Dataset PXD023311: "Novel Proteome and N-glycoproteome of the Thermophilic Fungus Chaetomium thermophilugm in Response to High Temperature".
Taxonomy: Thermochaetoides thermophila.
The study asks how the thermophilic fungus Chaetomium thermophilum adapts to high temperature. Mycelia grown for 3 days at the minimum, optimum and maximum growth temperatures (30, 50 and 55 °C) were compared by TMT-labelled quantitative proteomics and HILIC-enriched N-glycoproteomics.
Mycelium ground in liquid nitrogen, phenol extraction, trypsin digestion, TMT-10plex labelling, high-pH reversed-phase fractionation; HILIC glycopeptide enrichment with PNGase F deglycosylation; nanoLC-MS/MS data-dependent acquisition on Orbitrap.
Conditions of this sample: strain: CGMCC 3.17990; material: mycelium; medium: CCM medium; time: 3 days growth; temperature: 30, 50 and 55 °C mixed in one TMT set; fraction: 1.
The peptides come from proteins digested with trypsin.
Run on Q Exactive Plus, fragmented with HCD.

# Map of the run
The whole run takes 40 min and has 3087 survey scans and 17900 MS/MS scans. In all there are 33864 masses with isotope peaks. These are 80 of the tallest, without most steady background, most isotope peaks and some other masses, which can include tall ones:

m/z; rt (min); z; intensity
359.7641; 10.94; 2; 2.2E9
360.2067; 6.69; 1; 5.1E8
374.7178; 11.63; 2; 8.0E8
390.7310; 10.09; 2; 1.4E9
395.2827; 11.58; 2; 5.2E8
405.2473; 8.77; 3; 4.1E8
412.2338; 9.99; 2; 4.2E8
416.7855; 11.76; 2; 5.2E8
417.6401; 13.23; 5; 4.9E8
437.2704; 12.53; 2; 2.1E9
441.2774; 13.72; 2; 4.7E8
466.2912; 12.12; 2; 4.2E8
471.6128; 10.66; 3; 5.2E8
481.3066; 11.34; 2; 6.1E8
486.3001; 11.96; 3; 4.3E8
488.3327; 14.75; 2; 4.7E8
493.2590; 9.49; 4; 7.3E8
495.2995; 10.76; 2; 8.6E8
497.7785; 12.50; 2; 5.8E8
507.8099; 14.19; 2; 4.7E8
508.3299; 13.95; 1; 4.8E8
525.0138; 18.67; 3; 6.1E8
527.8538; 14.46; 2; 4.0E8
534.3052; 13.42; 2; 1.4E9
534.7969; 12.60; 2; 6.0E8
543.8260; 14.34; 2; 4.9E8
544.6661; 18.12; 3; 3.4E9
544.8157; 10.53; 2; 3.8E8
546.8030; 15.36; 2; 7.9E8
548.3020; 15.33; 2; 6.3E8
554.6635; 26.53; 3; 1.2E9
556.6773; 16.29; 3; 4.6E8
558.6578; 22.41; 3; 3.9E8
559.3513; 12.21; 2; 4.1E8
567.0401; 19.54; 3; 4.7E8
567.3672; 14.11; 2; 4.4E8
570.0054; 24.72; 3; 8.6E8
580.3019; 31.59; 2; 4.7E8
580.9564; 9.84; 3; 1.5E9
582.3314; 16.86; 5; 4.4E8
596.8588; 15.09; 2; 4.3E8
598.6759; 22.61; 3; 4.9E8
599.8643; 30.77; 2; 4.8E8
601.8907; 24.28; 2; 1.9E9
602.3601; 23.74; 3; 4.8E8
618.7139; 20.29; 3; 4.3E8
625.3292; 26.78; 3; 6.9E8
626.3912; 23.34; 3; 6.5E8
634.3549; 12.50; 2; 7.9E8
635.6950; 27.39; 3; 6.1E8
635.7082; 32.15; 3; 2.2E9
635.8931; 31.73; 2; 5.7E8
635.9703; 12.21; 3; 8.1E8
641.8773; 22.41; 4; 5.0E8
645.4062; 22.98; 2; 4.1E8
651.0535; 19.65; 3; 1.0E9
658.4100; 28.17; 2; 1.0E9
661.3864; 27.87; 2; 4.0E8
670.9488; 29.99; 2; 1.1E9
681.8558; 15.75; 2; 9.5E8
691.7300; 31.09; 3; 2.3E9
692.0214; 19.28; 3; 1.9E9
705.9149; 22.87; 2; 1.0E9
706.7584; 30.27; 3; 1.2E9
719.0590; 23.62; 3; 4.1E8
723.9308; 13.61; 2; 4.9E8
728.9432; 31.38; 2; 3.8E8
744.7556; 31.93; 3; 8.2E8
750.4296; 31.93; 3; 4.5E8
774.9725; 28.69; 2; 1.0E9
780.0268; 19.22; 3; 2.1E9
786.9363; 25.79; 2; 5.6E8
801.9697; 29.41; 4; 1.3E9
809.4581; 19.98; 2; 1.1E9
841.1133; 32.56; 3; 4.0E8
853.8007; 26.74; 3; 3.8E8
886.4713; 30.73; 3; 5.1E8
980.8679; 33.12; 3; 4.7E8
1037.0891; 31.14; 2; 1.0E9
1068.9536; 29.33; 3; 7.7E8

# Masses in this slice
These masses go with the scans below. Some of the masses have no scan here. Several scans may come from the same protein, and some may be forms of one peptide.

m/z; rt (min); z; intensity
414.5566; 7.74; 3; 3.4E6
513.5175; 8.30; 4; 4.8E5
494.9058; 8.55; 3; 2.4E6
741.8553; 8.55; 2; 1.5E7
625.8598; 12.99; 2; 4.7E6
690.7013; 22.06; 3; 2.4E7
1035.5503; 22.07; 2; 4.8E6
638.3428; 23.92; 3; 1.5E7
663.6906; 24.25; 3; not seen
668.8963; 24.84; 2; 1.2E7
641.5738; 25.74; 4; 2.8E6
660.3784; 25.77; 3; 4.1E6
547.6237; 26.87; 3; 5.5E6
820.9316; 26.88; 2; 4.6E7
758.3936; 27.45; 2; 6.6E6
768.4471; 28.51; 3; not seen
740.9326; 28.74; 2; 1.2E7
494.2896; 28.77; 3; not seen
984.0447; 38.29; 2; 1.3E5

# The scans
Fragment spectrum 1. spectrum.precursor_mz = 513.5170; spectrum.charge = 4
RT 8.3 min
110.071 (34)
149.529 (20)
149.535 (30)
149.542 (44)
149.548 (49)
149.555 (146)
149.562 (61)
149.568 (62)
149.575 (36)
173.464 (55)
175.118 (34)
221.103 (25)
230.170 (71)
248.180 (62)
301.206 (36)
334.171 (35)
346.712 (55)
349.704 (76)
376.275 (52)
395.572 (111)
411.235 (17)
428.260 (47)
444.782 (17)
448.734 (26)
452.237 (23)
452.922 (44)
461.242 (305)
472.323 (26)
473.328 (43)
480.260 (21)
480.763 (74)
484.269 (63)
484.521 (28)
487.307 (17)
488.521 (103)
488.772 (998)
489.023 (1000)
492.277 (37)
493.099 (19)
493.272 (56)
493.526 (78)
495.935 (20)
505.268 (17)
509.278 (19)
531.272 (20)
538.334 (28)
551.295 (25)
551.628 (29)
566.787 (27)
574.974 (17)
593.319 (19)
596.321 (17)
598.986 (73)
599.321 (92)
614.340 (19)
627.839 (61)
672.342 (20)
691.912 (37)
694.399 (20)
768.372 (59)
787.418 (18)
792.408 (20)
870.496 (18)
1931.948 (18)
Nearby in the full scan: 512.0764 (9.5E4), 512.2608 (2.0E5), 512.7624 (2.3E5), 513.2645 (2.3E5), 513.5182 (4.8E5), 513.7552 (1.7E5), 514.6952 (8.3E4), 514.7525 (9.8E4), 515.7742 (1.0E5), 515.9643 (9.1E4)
Assignment: unassigned

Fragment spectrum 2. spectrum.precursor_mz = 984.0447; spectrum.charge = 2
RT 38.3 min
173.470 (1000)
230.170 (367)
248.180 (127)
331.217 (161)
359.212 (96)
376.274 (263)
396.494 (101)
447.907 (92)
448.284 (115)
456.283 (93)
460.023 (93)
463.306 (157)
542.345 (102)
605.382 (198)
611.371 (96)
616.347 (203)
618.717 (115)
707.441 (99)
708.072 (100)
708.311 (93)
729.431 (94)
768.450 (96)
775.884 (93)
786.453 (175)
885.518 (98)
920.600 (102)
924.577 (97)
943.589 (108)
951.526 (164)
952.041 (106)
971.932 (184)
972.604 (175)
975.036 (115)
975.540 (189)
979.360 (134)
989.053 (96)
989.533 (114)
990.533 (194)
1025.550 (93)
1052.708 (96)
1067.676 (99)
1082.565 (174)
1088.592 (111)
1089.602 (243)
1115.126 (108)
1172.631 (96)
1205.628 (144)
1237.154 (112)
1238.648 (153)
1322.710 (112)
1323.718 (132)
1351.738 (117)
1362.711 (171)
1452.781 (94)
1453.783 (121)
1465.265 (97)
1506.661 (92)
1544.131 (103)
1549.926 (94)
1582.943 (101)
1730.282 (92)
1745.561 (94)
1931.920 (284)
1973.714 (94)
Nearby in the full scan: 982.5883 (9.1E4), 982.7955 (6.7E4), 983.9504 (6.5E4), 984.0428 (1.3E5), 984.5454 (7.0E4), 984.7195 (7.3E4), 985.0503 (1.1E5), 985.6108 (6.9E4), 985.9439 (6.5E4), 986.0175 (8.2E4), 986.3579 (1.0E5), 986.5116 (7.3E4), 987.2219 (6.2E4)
Assignment: [TMT6plex]-EGVTLGVGASFDTQK[TMT6plex] - 0.99
Peak assignments: 230.170 -> tag ion; 376.274 -> y1; 616.347 -> b4; 605.382 -> y3; 975.540 -> p-NH3^2+; 786.453 -> b6; 1082.565 -> y8; 1362.711 -> b12; 331.217 -> a1; 1238.648 -> y10; 1453.783 -> y12 isotope; 1351.738 -> y11; 975.036 -> p-H2O^2+; 885.518 -> b7; 359.212 -> b1; 768.450 -> b6-H2O; 729.431 -> b5; 1452.781 -> y12; 1025.550 -> y7

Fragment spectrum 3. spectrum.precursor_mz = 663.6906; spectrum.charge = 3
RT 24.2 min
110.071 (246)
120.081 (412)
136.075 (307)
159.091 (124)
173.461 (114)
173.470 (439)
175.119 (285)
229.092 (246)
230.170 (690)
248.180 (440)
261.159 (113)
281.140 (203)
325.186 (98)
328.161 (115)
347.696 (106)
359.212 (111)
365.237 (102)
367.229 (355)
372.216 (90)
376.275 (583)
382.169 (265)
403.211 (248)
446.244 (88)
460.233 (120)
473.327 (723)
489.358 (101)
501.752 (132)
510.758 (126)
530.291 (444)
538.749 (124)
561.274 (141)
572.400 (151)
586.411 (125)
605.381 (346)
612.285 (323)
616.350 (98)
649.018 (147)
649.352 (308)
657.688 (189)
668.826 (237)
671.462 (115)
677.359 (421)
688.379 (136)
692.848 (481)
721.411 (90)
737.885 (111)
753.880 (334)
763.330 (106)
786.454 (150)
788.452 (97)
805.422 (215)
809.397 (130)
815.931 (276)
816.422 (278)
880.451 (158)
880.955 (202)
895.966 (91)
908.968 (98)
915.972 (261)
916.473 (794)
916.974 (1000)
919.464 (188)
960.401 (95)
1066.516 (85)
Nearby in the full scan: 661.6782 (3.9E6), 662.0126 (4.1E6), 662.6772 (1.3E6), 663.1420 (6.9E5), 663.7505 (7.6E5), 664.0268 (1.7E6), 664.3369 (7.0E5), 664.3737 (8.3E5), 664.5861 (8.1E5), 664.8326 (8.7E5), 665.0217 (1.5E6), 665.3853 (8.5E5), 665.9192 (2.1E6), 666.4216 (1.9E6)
Assignment: [TMT6plex]-EGVTLGVGASFDTQK[TMT6plex] + a sodium ion in place of a proton (+21.982 Da) (site open) - 0.25
Peak assignments: 230.170 -> tag ion; 376.275 -> y1; 120.081 -> imm F; 605.381 -> y3; 815.931 -> y14^2+; 657.688 -> p-H2O^3+; 786.454 -> b6; 737.885 -> y12^2+; 359.212 -> b1; 616.350 -> b4

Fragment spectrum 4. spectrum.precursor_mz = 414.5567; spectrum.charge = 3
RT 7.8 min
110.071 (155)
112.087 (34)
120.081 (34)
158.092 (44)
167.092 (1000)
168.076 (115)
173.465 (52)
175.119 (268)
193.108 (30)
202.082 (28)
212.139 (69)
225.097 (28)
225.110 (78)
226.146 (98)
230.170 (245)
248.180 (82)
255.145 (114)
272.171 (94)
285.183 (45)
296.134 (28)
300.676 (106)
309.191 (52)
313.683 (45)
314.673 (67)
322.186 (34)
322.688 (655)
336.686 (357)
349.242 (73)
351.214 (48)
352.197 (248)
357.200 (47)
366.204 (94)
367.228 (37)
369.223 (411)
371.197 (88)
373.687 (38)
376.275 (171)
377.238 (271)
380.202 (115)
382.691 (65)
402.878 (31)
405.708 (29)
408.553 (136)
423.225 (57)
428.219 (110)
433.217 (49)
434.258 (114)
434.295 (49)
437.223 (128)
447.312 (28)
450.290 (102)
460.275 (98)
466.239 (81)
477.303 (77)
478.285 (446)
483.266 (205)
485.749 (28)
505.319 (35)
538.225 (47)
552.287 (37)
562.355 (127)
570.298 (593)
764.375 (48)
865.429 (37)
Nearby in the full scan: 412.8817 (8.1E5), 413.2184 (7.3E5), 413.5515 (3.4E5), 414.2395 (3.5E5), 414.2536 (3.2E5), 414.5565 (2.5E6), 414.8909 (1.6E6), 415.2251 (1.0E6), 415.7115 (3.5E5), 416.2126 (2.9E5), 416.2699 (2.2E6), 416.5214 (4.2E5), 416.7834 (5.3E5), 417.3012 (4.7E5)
Assignment: [TMT6plex]-FTH[Carbamidomethyl]SNPPR - 0.90
Peak assignments: 570.298 -> y5; 478.285 -> b2; 369.223 -> y3; 336.686 -> b3^2+; 377.238 -> b1; 175.119 -> y1; 352.197 -> y3-NH3; 230.170 -> tag ion; 483.266 -> y4; 110.071 -> imm H; 408.553 -> p-H2O^3+; 437.223 -> b5^2+; 380.202 -> b4^2+; 255.145 -> y2-NH3; 428.219 -> b5-H2O^2+; 450.290 -> a2; 460.275 -> b2-H2O; 272.171 -> y2; 371.197 -> b4-H2O^2+; 466.239 -> y4-NH3; 349.242 -> a1; 382.691 -> y6^2+; 433.217 -> y7^2+; 351.214 -> y3-H2O; 764.375 -> y6; 158.092 -> y1-NH3; 373.687 -> y6-H2O^2+; 552.287 -> y5-H2O; 865.429 -> y7; 112.087 -> imm R-NH3; 120.081 -> imm F; 202.082 -> internal SN; 485.749 -> b6^2+; 296.134 -> internal TH[Carbamidomethyl]

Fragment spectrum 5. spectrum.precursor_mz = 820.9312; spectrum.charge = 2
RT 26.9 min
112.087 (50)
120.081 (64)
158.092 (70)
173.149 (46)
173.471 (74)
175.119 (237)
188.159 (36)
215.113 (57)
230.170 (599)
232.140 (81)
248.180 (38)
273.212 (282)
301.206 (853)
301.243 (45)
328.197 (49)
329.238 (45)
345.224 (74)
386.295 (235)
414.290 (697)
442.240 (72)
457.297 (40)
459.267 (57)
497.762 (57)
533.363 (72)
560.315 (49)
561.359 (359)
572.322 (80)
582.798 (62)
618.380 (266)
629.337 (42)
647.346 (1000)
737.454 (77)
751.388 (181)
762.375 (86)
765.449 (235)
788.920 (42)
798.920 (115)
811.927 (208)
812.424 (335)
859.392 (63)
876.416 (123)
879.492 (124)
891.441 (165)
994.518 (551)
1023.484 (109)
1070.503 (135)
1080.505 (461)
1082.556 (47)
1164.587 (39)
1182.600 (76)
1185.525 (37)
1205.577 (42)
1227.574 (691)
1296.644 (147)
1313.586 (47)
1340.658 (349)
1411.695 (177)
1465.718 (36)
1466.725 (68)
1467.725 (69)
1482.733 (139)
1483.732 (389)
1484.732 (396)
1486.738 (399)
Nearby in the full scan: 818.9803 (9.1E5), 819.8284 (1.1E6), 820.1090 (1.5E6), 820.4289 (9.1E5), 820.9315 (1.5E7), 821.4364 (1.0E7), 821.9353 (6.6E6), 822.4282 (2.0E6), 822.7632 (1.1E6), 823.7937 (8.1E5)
Assignment: [TMT6plex]-AIFGFNDSTNIGR - 0.99
Peak assignments: 647.346 -> y6; 301.206 -> b1; 414.290 -> b2; 1227.574 -> y11; 230.170 -> tag ion; 994.518 -> b7; 1080.505 -> y10; 561.359 -> b3; 1340.658 -> y12; 812.424 -> p-NH3^2+; 273.212 -> a1; 618.380 -> b4; 175.119 -> y1; 386.295 -> a2; 765.449 -> b5; 811.927 -> p-H2O^2+; 1296.644 -> b10; 879.492 -> b6; 876.416 -> y8; 1023.484 -> y9; 762.375 -> y7; 232.140 -> y2; 737.454 -> a5; 1182.600 -> b9; 345.224 -> y3; 533.363 -> a3; 442.240 -> y4-NH3; 158.092 -> y1-NH3; 120.081 -> imm F; 859.392 -> y8-NH3; 215.113 -> y2-NH3; 459.267 -> y4; 112.087 -> imm R-NH3; 328.197 -> y3-NH3; 560.315 -> y5; 629.337 -> y6-H2O; 1164.587 -> b9-H2O

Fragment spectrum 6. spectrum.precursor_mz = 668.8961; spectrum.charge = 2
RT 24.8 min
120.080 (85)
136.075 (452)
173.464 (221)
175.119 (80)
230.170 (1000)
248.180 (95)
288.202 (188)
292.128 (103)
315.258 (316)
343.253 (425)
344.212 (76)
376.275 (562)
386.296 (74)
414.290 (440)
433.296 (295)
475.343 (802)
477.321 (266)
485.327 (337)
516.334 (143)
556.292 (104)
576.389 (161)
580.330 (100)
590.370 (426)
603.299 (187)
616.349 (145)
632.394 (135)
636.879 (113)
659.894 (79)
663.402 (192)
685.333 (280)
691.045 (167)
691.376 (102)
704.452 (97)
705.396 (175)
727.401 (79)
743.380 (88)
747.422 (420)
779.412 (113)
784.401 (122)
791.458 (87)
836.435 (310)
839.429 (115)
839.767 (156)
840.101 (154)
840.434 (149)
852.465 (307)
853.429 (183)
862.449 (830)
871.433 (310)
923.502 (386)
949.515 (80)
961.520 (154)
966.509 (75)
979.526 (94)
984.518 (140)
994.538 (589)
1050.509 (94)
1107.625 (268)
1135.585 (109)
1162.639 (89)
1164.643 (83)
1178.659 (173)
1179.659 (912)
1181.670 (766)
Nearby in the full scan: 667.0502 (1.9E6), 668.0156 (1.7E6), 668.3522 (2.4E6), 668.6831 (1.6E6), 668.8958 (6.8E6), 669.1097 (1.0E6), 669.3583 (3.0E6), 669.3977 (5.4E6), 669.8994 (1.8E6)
Assignment: [TMT6plex]-LAAFDDVK[TMT6plex] - 0.99
Peak assignments: 230.170 -> tag ion; 862.449 -> b6; 475.343 -> y2; 994.538 -> y7; 376.275 -> y1; 414.290 -> b2; 590.370 -> y3; 343.253 -> b1; 747.422 -> b5; 923.502 -> y6; 485.327 -> b3; 315.258 -> a1; 852.465 -> y5; 705.396 -> y4; 961.520 -> b7; 632.394 -> b4; 120.080 -> imm F; 659.894 -> p-H2O^2+; 386.296 -> a2
Looks chimeric with: [TMT6plex]-NPDEVSLYQFM[Oxidation]GK[TMT6plex] [z=3] - 433.296 -> y2; 556.292 -> b3; 580.330 -> y3; 685.333 -> b4; 727.401 -> y4; 784.401 -> b5; 871.433 -> b6; 984.518 -> b7

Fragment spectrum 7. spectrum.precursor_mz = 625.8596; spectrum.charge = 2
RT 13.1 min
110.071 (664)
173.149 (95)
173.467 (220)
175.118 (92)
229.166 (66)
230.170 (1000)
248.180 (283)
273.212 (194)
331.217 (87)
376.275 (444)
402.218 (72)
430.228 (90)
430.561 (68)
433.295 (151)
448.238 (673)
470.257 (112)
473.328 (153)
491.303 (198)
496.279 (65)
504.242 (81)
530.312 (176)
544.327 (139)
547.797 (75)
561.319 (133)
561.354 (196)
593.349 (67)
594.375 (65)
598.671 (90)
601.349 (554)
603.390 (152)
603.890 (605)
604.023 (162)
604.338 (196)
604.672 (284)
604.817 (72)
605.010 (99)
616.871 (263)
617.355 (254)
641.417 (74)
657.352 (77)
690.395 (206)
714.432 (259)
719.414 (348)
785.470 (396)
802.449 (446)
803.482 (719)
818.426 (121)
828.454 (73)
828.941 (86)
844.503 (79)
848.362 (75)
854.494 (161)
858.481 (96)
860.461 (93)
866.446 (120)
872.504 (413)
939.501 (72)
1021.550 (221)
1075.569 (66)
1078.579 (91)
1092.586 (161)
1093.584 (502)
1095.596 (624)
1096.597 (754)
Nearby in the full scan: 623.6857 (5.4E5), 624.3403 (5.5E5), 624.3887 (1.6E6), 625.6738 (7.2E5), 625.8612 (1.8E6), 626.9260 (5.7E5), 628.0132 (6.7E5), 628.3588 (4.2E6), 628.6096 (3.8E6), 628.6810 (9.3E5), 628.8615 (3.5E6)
Assignment: unidentified

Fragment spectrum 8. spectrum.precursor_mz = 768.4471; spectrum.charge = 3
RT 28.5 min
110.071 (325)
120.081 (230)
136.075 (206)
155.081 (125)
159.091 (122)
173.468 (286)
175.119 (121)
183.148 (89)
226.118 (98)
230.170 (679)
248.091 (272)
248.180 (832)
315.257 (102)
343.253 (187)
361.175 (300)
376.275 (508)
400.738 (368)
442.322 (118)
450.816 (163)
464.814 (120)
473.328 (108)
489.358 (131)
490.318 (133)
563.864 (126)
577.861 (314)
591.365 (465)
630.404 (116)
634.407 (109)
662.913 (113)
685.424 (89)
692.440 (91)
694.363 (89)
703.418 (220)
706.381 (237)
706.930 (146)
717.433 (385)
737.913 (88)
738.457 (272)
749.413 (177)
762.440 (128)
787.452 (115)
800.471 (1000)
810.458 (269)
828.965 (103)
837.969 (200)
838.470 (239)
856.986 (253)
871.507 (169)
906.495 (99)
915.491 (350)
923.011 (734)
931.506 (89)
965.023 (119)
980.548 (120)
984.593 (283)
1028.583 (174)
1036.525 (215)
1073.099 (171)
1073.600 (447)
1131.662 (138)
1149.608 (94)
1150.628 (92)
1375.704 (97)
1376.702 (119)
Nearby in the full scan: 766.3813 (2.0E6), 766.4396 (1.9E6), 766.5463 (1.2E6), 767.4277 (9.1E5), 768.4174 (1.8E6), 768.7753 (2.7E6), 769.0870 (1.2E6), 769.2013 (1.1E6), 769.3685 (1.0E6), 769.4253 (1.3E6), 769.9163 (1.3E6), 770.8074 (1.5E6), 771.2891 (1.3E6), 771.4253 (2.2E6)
Assignment: [TMT6plex]-ISSLSPGLFQGSVPPTEK[TMT6plex] at M+1 - 0.90
Peak assignments: 800.471 -> y5; 230.170 -> tag ion; 376.275 -> y1; 717.433 -> b5; 400.738 -> y5^2+; 984.593 -> b8; 120.081 -> imm F; 703.418 -> y4; 343.253 -> b1; 871.507 -> b7; 1131.662 -> b9; 630.404 -> b4; 315.257 -> a1

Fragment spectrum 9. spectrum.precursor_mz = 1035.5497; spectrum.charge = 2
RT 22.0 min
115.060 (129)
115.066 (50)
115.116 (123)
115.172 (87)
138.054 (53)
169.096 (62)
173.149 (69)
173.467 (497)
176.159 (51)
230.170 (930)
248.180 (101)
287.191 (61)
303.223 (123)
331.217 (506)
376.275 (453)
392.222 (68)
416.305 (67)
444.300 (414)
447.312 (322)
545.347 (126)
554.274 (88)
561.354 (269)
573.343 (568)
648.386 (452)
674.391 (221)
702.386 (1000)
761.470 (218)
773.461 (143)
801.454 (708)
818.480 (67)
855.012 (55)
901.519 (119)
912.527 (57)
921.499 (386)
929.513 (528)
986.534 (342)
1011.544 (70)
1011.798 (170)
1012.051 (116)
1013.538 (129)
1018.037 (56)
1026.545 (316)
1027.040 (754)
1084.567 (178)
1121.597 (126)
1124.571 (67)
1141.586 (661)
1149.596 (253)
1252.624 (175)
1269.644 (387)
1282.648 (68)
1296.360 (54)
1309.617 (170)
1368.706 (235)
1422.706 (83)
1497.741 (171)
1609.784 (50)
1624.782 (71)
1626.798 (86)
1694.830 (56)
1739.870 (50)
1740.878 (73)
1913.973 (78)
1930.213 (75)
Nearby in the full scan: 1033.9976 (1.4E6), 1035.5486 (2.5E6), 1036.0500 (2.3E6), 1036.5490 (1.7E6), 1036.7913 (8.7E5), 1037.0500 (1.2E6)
Assignment: [TMT6plex]-TIEEVQGYC[Carbamidomethyl]LSNAK[TMT6plex] - 0.99
Peak assignments: 702.386 -> b4; 230.170 -> tag ion; 1027.040 -> p-NH3^2+; 801.454 -> b5; 1141.586 -> y8; 573.343 -> b3; 929.513 -> b6; 331.217 -> b1; 376.275 -> y1; 648.386 -> y4; 444.300 -> b2; 1269.644 -> y9; 921.499 -> y6; 986.534 -> b7; 447.312 -> y2; 1026.545 -> p-H2O^2+; 561.354 -> y3; 1149.596 -> b8; 1368.706 -> y10; 674.391 -> a4; 761.470 -> y5; 1084.567 -> y7; 1252.624 -> y9-NH3; 1497.741 -> y11; 1309.617 -> b9; 773.461 -> a5; 545.347 -> a3; 1121.597 -> a8; 303.223 -> a1; 901.519 -> a6; 1626.798 -> y12; 1422.706 -> b10; 1740.878 -> y13 isotope; 416.305 -> a2; 1694.830 -> b13; 1739.870 -> y13

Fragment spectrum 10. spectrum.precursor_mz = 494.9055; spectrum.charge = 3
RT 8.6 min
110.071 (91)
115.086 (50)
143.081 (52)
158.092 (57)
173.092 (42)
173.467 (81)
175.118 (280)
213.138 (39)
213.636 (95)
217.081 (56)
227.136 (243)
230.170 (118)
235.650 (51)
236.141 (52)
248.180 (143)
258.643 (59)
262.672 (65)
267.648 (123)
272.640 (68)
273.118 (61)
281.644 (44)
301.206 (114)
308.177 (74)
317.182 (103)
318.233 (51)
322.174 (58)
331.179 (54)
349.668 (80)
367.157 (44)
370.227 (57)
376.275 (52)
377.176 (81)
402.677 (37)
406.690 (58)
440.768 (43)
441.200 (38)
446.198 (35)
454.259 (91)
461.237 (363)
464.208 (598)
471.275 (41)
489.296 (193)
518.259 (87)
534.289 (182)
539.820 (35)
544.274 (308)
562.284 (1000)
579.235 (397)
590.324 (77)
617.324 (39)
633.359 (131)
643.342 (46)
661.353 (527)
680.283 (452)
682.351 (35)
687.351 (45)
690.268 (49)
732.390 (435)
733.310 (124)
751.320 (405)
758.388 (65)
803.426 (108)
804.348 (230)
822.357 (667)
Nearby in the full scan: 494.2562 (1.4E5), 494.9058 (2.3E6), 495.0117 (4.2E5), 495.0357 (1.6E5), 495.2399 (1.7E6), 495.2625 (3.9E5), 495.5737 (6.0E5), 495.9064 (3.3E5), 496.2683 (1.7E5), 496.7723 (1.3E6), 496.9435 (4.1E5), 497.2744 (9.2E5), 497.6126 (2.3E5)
Assignment: [TMT6plex]-AC[Carbamidomethyl]TVAATDSSDR - 0.99
Peak assignments: 562.284 -> b3; 822.357 -> y8; 464.208 -> y4; 661.353 -> b4; 680.283 -> y6; 732.390 -> b5; 751.320 -> y7; 579.235 -> y5; 461.237 -> b2; 544.274 -> b3-H2O; 175.118 -> y1; 804.348 -> y8-H2O; 534.289 -> a3; 633.359 -> a4; 733.310 -> y7-H2O; 230.170 -> tag ion; 301.206 -> b1; 803.426 -> b6; 377.176 -> y3; 273.118 -> y2-NH3; 158.092 -> y1-NH3; 217.081 -> internal TD; 143.081 -> internal AA; 115.086 -> internal AA-CO; 643.342 -> b4-H2O; 367.157 -> y7-H2O^2+; 173.092 -> internal AT; 402.677 -> y8-H2O^2+; 446.198 -> y4-H2O

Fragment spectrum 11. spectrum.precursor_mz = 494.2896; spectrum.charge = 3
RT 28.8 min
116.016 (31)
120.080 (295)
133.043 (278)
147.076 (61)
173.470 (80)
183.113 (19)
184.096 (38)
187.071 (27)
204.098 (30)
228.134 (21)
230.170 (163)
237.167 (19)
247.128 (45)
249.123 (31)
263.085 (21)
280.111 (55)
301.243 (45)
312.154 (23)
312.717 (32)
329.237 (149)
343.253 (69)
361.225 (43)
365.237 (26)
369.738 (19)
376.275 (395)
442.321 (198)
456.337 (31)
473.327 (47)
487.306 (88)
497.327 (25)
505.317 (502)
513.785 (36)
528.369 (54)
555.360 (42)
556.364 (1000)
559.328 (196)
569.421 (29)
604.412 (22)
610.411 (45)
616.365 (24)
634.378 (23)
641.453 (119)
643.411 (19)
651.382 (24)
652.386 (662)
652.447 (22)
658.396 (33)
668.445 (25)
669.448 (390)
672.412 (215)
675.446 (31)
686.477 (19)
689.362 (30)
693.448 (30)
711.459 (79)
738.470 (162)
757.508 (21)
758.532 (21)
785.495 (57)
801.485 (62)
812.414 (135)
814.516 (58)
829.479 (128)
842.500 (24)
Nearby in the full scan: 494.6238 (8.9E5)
Assignment: [TMT6plex]-VLNLC[Carbamidomethyl]FEK[TMT6plex] - 0.99
Peak assignments: 556.364 -> b3; 652.386 -> y3; 505.317 -> y2; 376.275 -> y1; 669.448 -> b4; 120.080 -> imm F; 133.043 -> imm C(cam); 442.321 -> b2; 230.170 -> tag ion; 329.237 -> b1; 812.414 -> y4; 829.479 -> b5; 641.453 -> a4; 487.306 -> y2-H2O; 801.485 -> a5; 528.369 -> a3; 301.243 -> a1; 634.378 -> y3-H2O; 228.134 -> internal LN

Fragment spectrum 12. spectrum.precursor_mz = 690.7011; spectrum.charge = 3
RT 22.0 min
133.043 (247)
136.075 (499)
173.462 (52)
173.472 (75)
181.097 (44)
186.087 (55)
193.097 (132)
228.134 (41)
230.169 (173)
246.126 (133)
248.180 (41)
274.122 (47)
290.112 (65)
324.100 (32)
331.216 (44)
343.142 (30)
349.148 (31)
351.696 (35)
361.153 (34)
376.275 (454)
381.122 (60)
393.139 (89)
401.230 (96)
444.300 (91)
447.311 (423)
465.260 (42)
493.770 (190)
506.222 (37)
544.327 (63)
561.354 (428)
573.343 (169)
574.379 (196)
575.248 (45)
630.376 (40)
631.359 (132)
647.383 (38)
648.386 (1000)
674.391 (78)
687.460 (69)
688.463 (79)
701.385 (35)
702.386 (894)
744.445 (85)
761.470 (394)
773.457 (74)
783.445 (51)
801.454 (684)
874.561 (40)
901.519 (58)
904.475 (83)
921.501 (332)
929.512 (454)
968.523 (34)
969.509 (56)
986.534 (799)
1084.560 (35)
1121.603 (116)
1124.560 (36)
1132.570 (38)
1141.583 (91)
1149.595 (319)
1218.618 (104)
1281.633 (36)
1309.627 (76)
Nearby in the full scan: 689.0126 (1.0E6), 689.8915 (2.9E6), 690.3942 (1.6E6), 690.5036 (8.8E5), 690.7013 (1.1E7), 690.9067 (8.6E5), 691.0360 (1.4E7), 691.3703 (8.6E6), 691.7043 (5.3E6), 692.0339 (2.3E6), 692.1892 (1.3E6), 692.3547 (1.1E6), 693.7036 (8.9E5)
The same neutral mass as scan 9, in a different charge state and at about the same time. The peaks in common include that scan's y1, y2, y3, y4, y5, y6, y7 and y8.
Assignment: [TMT6plex]-TIEEVQGYC[Carbamidomethyl]LSNAK[TMT6plex] - 0.99
Peak assignments: 648.386 -> y4; 702.386 -> b4; 986.534 -> b7; 801.454 -> b5; 136.075 -> imm Y; 376.275 -> y1; 929.512 -> b6; 561.354 -> y3; 447.311 -> y2; 761.470 -> y5; 921.501 -> y6; 1149.595 -> b8; 133.043 -> imm C(cam); 230.169 -> tag ion; 573.343 -> b3; 246.126 -> internal C[Carbamidomethyl]L-CO; 631.359 -> y4-NH3; 1121.603 -> a8; 444.300 -> b2; 1141.583 -> y8; 744.445 -> y5-NH3; 904.475 -> y6-NH3; 674.391 -> a4; 1309.627 -> b9; 773.457 -> a5; 544.327 -> y3-NH3; 381.122 -> internal GYC[Carbamidomethyl]; 901.519 -> a6; 969.509 -> b7-NH3; 186.087 -> internal QG; 783.445 -> b5-H2O; 274.122 -> internal C[Carbamidomethyl]L; 331.216 -> b1; 228.134 -> internal VQ; 630.376 -> y4-H2O; 1132.570 -> b8-NH3; 1281.633 -> a9; 1124.560 -> y8-NH3; 1084.560 -> y7; 968.523 -> b7-H2O; 361.153 -> internal C[Carbamidomethyl]LS; 324.100 -> internal YC[Carbamidomethyl]; 349.148 -> internal QGY; 343.142 -> internal C[Carbamidomethyl]LS-H2O

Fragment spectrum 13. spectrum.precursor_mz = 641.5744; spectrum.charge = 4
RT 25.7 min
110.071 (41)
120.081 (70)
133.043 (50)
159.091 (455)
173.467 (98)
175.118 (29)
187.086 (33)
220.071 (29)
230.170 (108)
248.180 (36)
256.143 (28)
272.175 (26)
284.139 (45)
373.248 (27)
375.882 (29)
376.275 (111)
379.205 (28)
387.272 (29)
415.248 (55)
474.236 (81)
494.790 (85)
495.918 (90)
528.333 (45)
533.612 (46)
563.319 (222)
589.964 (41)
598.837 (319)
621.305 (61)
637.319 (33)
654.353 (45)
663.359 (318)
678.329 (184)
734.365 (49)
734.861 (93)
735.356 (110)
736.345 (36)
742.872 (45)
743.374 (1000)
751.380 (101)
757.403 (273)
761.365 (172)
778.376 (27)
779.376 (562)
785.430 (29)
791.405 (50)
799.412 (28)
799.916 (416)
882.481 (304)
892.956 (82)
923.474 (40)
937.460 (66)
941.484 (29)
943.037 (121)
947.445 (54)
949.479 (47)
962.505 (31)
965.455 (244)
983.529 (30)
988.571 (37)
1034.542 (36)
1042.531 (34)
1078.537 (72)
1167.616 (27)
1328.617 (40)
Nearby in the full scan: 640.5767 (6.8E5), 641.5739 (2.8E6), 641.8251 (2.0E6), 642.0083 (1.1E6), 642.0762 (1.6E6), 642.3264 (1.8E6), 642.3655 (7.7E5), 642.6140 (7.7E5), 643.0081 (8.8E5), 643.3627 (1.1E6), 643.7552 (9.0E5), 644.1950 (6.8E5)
Assignment: [TMT6plex]-DEFGTWLC[Carbamidomethyl]EAHNEVNRK[TMT6plex] - 0.99
Peak assignments: 743.374 -> y10^2+; 779.376 -> b5; 159.091 -> imm W; 799.916 -> y11^2+; 598.837 -> y8^2+; 663.359 -> y9^2+; 965.455 -> b6; 563.319 -> y7^2+; 678.329 -> b4; 761.365 -> b5-H2O; 376.275 -> y1; 230.170 -> tag ion; 751.380 -> a5; 734.861 -> y10-NH3^2+; 495.918 -> y10^3+; 494.790 -> y6^2+; 892.956 -> y12^2+; 474.236 -> b2; 1078.537 -> b7; 120.081 -> imm F; 937.460 -> a6; 621.305 -> b3; 947.445 -> b6-H2O; 791.405 -> y11-NH3^2+; 133.043 -> imm C(cam); 734.365 -> y10-H2O^2+; 533.612 -> y11^3+; 654.353 -> y9-H2O^2+; 110.071 -> imm H; 988.571 -> y6; 637.319 -> p-NH3^4+; 375.882 -> y7^3+; 373.248 -> y4^2+
Looks chimeric with: [TMT6plex]-GQINDPSTPWPDVIR [z=3] - 175.118 -> y1; 387.272 -> y3; 415.248 -> b2; 528.333 -> b3; 757.403 -> b5; 785.430 -> y6; 882.481 -> y7; 941.484 -> b7; 983.529 -> y8; 1042.531 -> b8; 1167.616 -> y10

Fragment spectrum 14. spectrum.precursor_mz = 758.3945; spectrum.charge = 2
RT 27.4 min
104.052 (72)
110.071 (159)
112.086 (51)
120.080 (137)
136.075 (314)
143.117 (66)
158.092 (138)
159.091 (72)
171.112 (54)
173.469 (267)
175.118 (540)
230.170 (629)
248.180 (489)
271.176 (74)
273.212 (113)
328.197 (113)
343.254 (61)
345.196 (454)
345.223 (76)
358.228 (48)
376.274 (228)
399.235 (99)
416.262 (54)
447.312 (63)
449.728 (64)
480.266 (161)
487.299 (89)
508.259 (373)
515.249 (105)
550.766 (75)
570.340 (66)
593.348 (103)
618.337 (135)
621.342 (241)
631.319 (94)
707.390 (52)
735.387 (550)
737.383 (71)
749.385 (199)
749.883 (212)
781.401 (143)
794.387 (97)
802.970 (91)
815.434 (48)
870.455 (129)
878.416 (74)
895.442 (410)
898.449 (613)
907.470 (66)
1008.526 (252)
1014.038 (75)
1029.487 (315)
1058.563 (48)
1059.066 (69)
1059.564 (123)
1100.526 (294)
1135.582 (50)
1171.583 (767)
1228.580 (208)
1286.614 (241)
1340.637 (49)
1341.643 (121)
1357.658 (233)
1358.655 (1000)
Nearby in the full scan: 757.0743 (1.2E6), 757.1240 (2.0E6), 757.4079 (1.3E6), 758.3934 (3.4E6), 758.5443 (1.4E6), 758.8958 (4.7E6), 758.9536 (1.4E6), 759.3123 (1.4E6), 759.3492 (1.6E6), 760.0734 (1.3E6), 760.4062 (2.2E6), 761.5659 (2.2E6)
Assignment: [TMT6plex]-DYINYMAAGLR - 0.99
Peak assignments: 230.170 -> tag ion; 898.449 -> b5; 735.387 -> b4; 175.118 -> y1; 345.196 -> b1; 895.442 -> y8; 508.259 -> b2; 1029.487 -> b6; 136.075 -> imm Y; 1100.526 -> b7; 1008.526 -> y9; 621.342 -> b3; 749.883 -> p-NH3^2+; 1228.580 -> b9; 749.385 -> p-H2O^2+; 480.266 -> a2; 781.401 -> y7; 158.092 -> y1-NH3; 618.337 -> y6; 870.455 -> a5; 328.197 -> y3-NH3; 593.348 -> a3; 399.235 -> y4-NH3; 487.299 -> y5; 345.223 -> y3; 878.416 -> y8-NH3; 271.176 -> y2-NH3; 104.052 -> imm M; 143.117 -> internal GL-CO; 171.112 -> internal GL; 416.262 -> y4; 707.390 -> a4; 112.086 -> imm R-NH3

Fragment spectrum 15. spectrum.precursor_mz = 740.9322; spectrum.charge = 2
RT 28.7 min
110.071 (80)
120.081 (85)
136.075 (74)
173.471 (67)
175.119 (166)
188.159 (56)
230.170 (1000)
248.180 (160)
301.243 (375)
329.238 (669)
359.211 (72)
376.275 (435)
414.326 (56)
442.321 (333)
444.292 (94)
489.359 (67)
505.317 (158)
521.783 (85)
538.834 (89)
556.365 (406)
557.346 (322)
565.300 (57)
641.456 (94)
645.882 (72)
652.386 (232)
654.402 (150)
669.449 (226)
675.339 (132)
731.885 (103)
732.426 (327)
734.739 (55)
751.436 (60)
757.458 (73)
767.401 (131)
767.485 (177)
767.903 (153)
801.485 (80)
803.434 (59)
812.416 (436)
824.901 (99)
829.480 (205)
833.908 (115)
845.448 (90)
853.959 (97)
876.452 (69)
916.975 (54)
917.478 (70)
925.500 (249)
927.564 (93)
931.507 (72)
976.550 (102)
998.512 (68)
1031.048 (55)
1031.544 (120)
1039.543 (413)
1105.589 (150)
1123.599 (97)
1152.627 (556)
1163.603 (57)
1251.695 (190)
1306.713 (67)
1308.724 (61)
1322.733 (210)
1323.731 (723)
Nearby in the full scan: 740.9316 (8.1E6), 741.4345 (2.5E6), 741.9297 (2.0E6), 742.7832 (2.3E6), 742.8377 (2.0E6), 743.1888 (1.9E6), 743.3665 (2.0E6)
The same neutral mass as scan 11, in a different charge state and at about the same time. Shared peaks include scan 11's b2, b3, b4, b5, y1, y2, y3 and y4.
Assignment: [TMT6plex]-VLNLC[Carbamidomethyl]FEK[TMT6plex] - 0.99
Peak assignments: 230.170 -> tag ion; 329.238 -> b1; 1152.627 -> y7; 812.416 -> y4; 376.275 -> y1; 1039.543 -> y6; 556.365 -> b3; 301.243 -> a1; 442.321 -> b2; 732.426 -> p-NH3^2+; 925.500 -> y5; 652.386 -> y3; 669.449 -> b4; 829.480 -> b5; 505.317 -> y2; 1105.589 -> b7; 976.550 -> b6; 641.456 -> a4; 120.081 -> imm F; 801.485 -> a5; 414.326 -> a2

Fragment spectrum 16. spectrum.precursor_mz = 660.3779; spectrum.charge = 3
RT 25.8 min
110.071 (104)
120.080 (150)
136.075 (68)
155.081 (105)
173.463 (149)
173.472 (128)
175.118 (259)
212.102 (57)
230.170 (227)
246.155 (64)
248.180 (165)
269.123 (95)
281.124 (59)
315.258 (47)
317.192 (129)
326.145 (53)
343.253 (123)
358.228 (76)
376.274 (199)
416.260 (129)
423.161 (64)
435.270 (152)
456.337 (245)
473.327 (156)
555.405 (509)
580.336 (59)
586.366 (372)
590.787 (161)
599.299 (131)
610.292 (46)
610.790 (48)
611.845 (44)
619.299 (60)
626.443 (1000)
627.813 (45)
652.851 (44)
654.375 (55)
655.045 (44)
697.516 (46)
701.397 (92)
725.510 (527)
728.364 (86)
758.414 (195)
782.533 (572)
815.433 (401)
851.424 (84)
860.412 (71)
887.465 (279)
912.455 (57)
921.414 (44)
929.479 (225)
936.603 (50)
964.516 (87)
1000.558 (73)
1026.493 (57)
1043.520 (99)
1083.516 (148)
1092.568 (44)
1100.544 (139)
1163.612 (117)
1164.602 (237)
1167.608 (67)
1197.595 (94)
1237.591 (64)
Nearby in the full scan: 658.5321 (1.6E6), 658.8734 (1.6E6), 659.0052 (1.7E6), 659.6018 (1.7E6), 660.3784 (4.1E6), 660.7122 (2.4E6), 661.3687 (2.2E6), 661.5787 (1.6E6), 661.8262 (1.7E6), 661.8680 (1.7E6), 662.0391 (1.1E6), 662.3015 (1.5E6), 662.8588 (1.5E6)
Assignment: [TMT6plex]-ILVAVGPGNNGGDGLVAAR - 0.99
Peak assignments: 626.443 -> b4; 782.533 -> b6; 725.510 -> b5; 555.405 -> b3; 815.433 -> y9; 586.366 -> y6; 175.118 -> y1; 456.337 -> b2; 230.170 -> tag ion; 929.479 -> y10; 758.414 -> y8; 590.787 -> y13-NH3^2+; 1083.516 -> y12-NH3; 1100.544 -> y12; 599.299 -> y13^2+; 317.192 -> y3; 416.260 -> y4; 343.253 -> b1; 155.081 -> internal GP; 1043.520 -> y11; 269.123 -> internal PGN; 1197.595 -> y13; 701.397 -> y7; 246.155 -> y2; 1237.591 -> y14-NH3; 619.299 -> y14-NH3^2+; 212.102 -> internal GPG; 1026.493 -> y11-NH3; 912.455 -> y10-NH3; 654.375 -> p-H2O^3+; 326.145 -> internal GPGN; 936.603 -> b8; 315.258 -> a1; 697.516 -> a5; 627.813 -> y14^2+

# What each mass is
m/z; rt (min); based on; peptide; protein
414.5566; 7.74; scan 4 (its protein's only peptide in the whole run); [TMT6plex]-FTH[Carbamidomethyl]SNPPR; Uncharacterized protein (G0SEK2) (rests on one peptide)
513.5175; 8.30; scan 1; unlabelled; -
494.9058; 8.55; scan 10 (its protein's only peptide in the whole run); [TMT6plex]-AC[Carbamidomethyl]TVAATDSSDR; Alkaline protease-like protein (G0S9Y5) (rests on one peptide)
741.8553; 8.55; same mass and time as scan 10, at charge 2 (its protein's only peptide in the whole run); [TMT6plex]-AC[Carbamidomethyl]TVAATDSSDR; Alkaline protease-like protein (G0S9Y5) (rests on one peptide)
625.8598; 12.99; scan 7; unlabelled; -
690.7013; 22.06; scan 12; [TMT6plex]-TIEEVQGYC[Carbamidomethyl]LSNAK[TMT6plex]; Tryptophan--tRNA ligase, cytoplasmic (G0SFE5)
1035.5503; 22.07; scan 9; [TMT6plex]-TIEEVQGYC[Carbamidomethyl]LSNAK[TMT6plex]; Tryptophan--tRNA ligase, cytoplasmic (G0SFE5)
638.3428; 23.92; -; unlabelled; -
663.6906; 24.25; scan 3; [TMT6plex]-EGVTLGVGASFDTQK[TMT6plex] and a sodium ion in place of a proton (+21.982 Da), position not fixed by the fragments (only a guess); Mitochondrial outer membrane protein porin (G0SEB1), if the peptide is right
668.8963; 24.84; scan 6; [TMT6plex]-LAAFDDVK[TMT6plex]; Uncharacterized protein (G0RXS0)
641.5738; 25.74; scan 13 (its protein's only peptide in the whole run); [TMT6plex]-DEFGTWLC[Carbamidomethyl]EAHNEVNRK[TMT6plex]; Sulfhydryl oxidase (G0SB10) (rests on one peptide)
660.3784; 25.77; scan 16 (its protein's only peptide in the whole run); [TMT6plex]-ILVAVGPGNNGGDGLVAAR; NAD(P)H-hydrate epimerase (G0S0M4) (rests on one peptide)
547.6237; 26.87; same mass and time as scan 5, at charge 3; [TMT6plex]-AIFGFNDSTNIGR; Tryptophan--tRNA ligase, cytoplasmic (G0SFE5)
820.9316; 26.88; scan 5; [TMT6plex]-AIFGFNDSTNIGR; Tryptophan--tRNA ligase, cytoplasmic (G0SFE5)
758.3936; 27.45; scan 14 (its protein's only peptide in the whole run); [TMT6plex]-DYINYMAAGLR; Methyltransferase domain-containing protein (G0S947) (rests on one peptide)
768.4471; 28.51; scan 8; [TMT6plex]-ISSLSPGLFQGSVPPTEK[TMT6plex] at M+1; Uncharacterized protein (G0RXS0)
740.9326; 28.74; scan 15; [TMT6plex]-VLNLC[Carbamidomethyl]FEK[TMT6plex]; Uncharacterized protein (G0RXS0)
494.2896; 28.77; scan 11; [TMT6plex]-VLNLC[Carbamidomethyl]FEK[TMT6plex]; Uncharacterized protein (G0RXS0)
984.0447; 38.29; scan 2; [TMT6plex]-EGVTLGVGASFDTQK[TMT6plex]; Mitochondrial outer membrane protein porin (G0SEB1)

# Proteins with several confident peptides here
- Scans 5, 9 and 12: 2 peptides of Tryptophan--tRNA ligase, cytoplasmic (CTHT_0061760, G0SFE5, Chaetomium thermophilum). These scans cover residues 149-162 and 205-217 of its 492 residues.
- Scans 6, 8, 11 and 15: 3 peptides of Uncharacterized protein (CTHT_0000170, G0RXS0, Chaetomium thermophilum). These scans cover residues 380-387, 613-630 and 959-966 of its 1008 residues.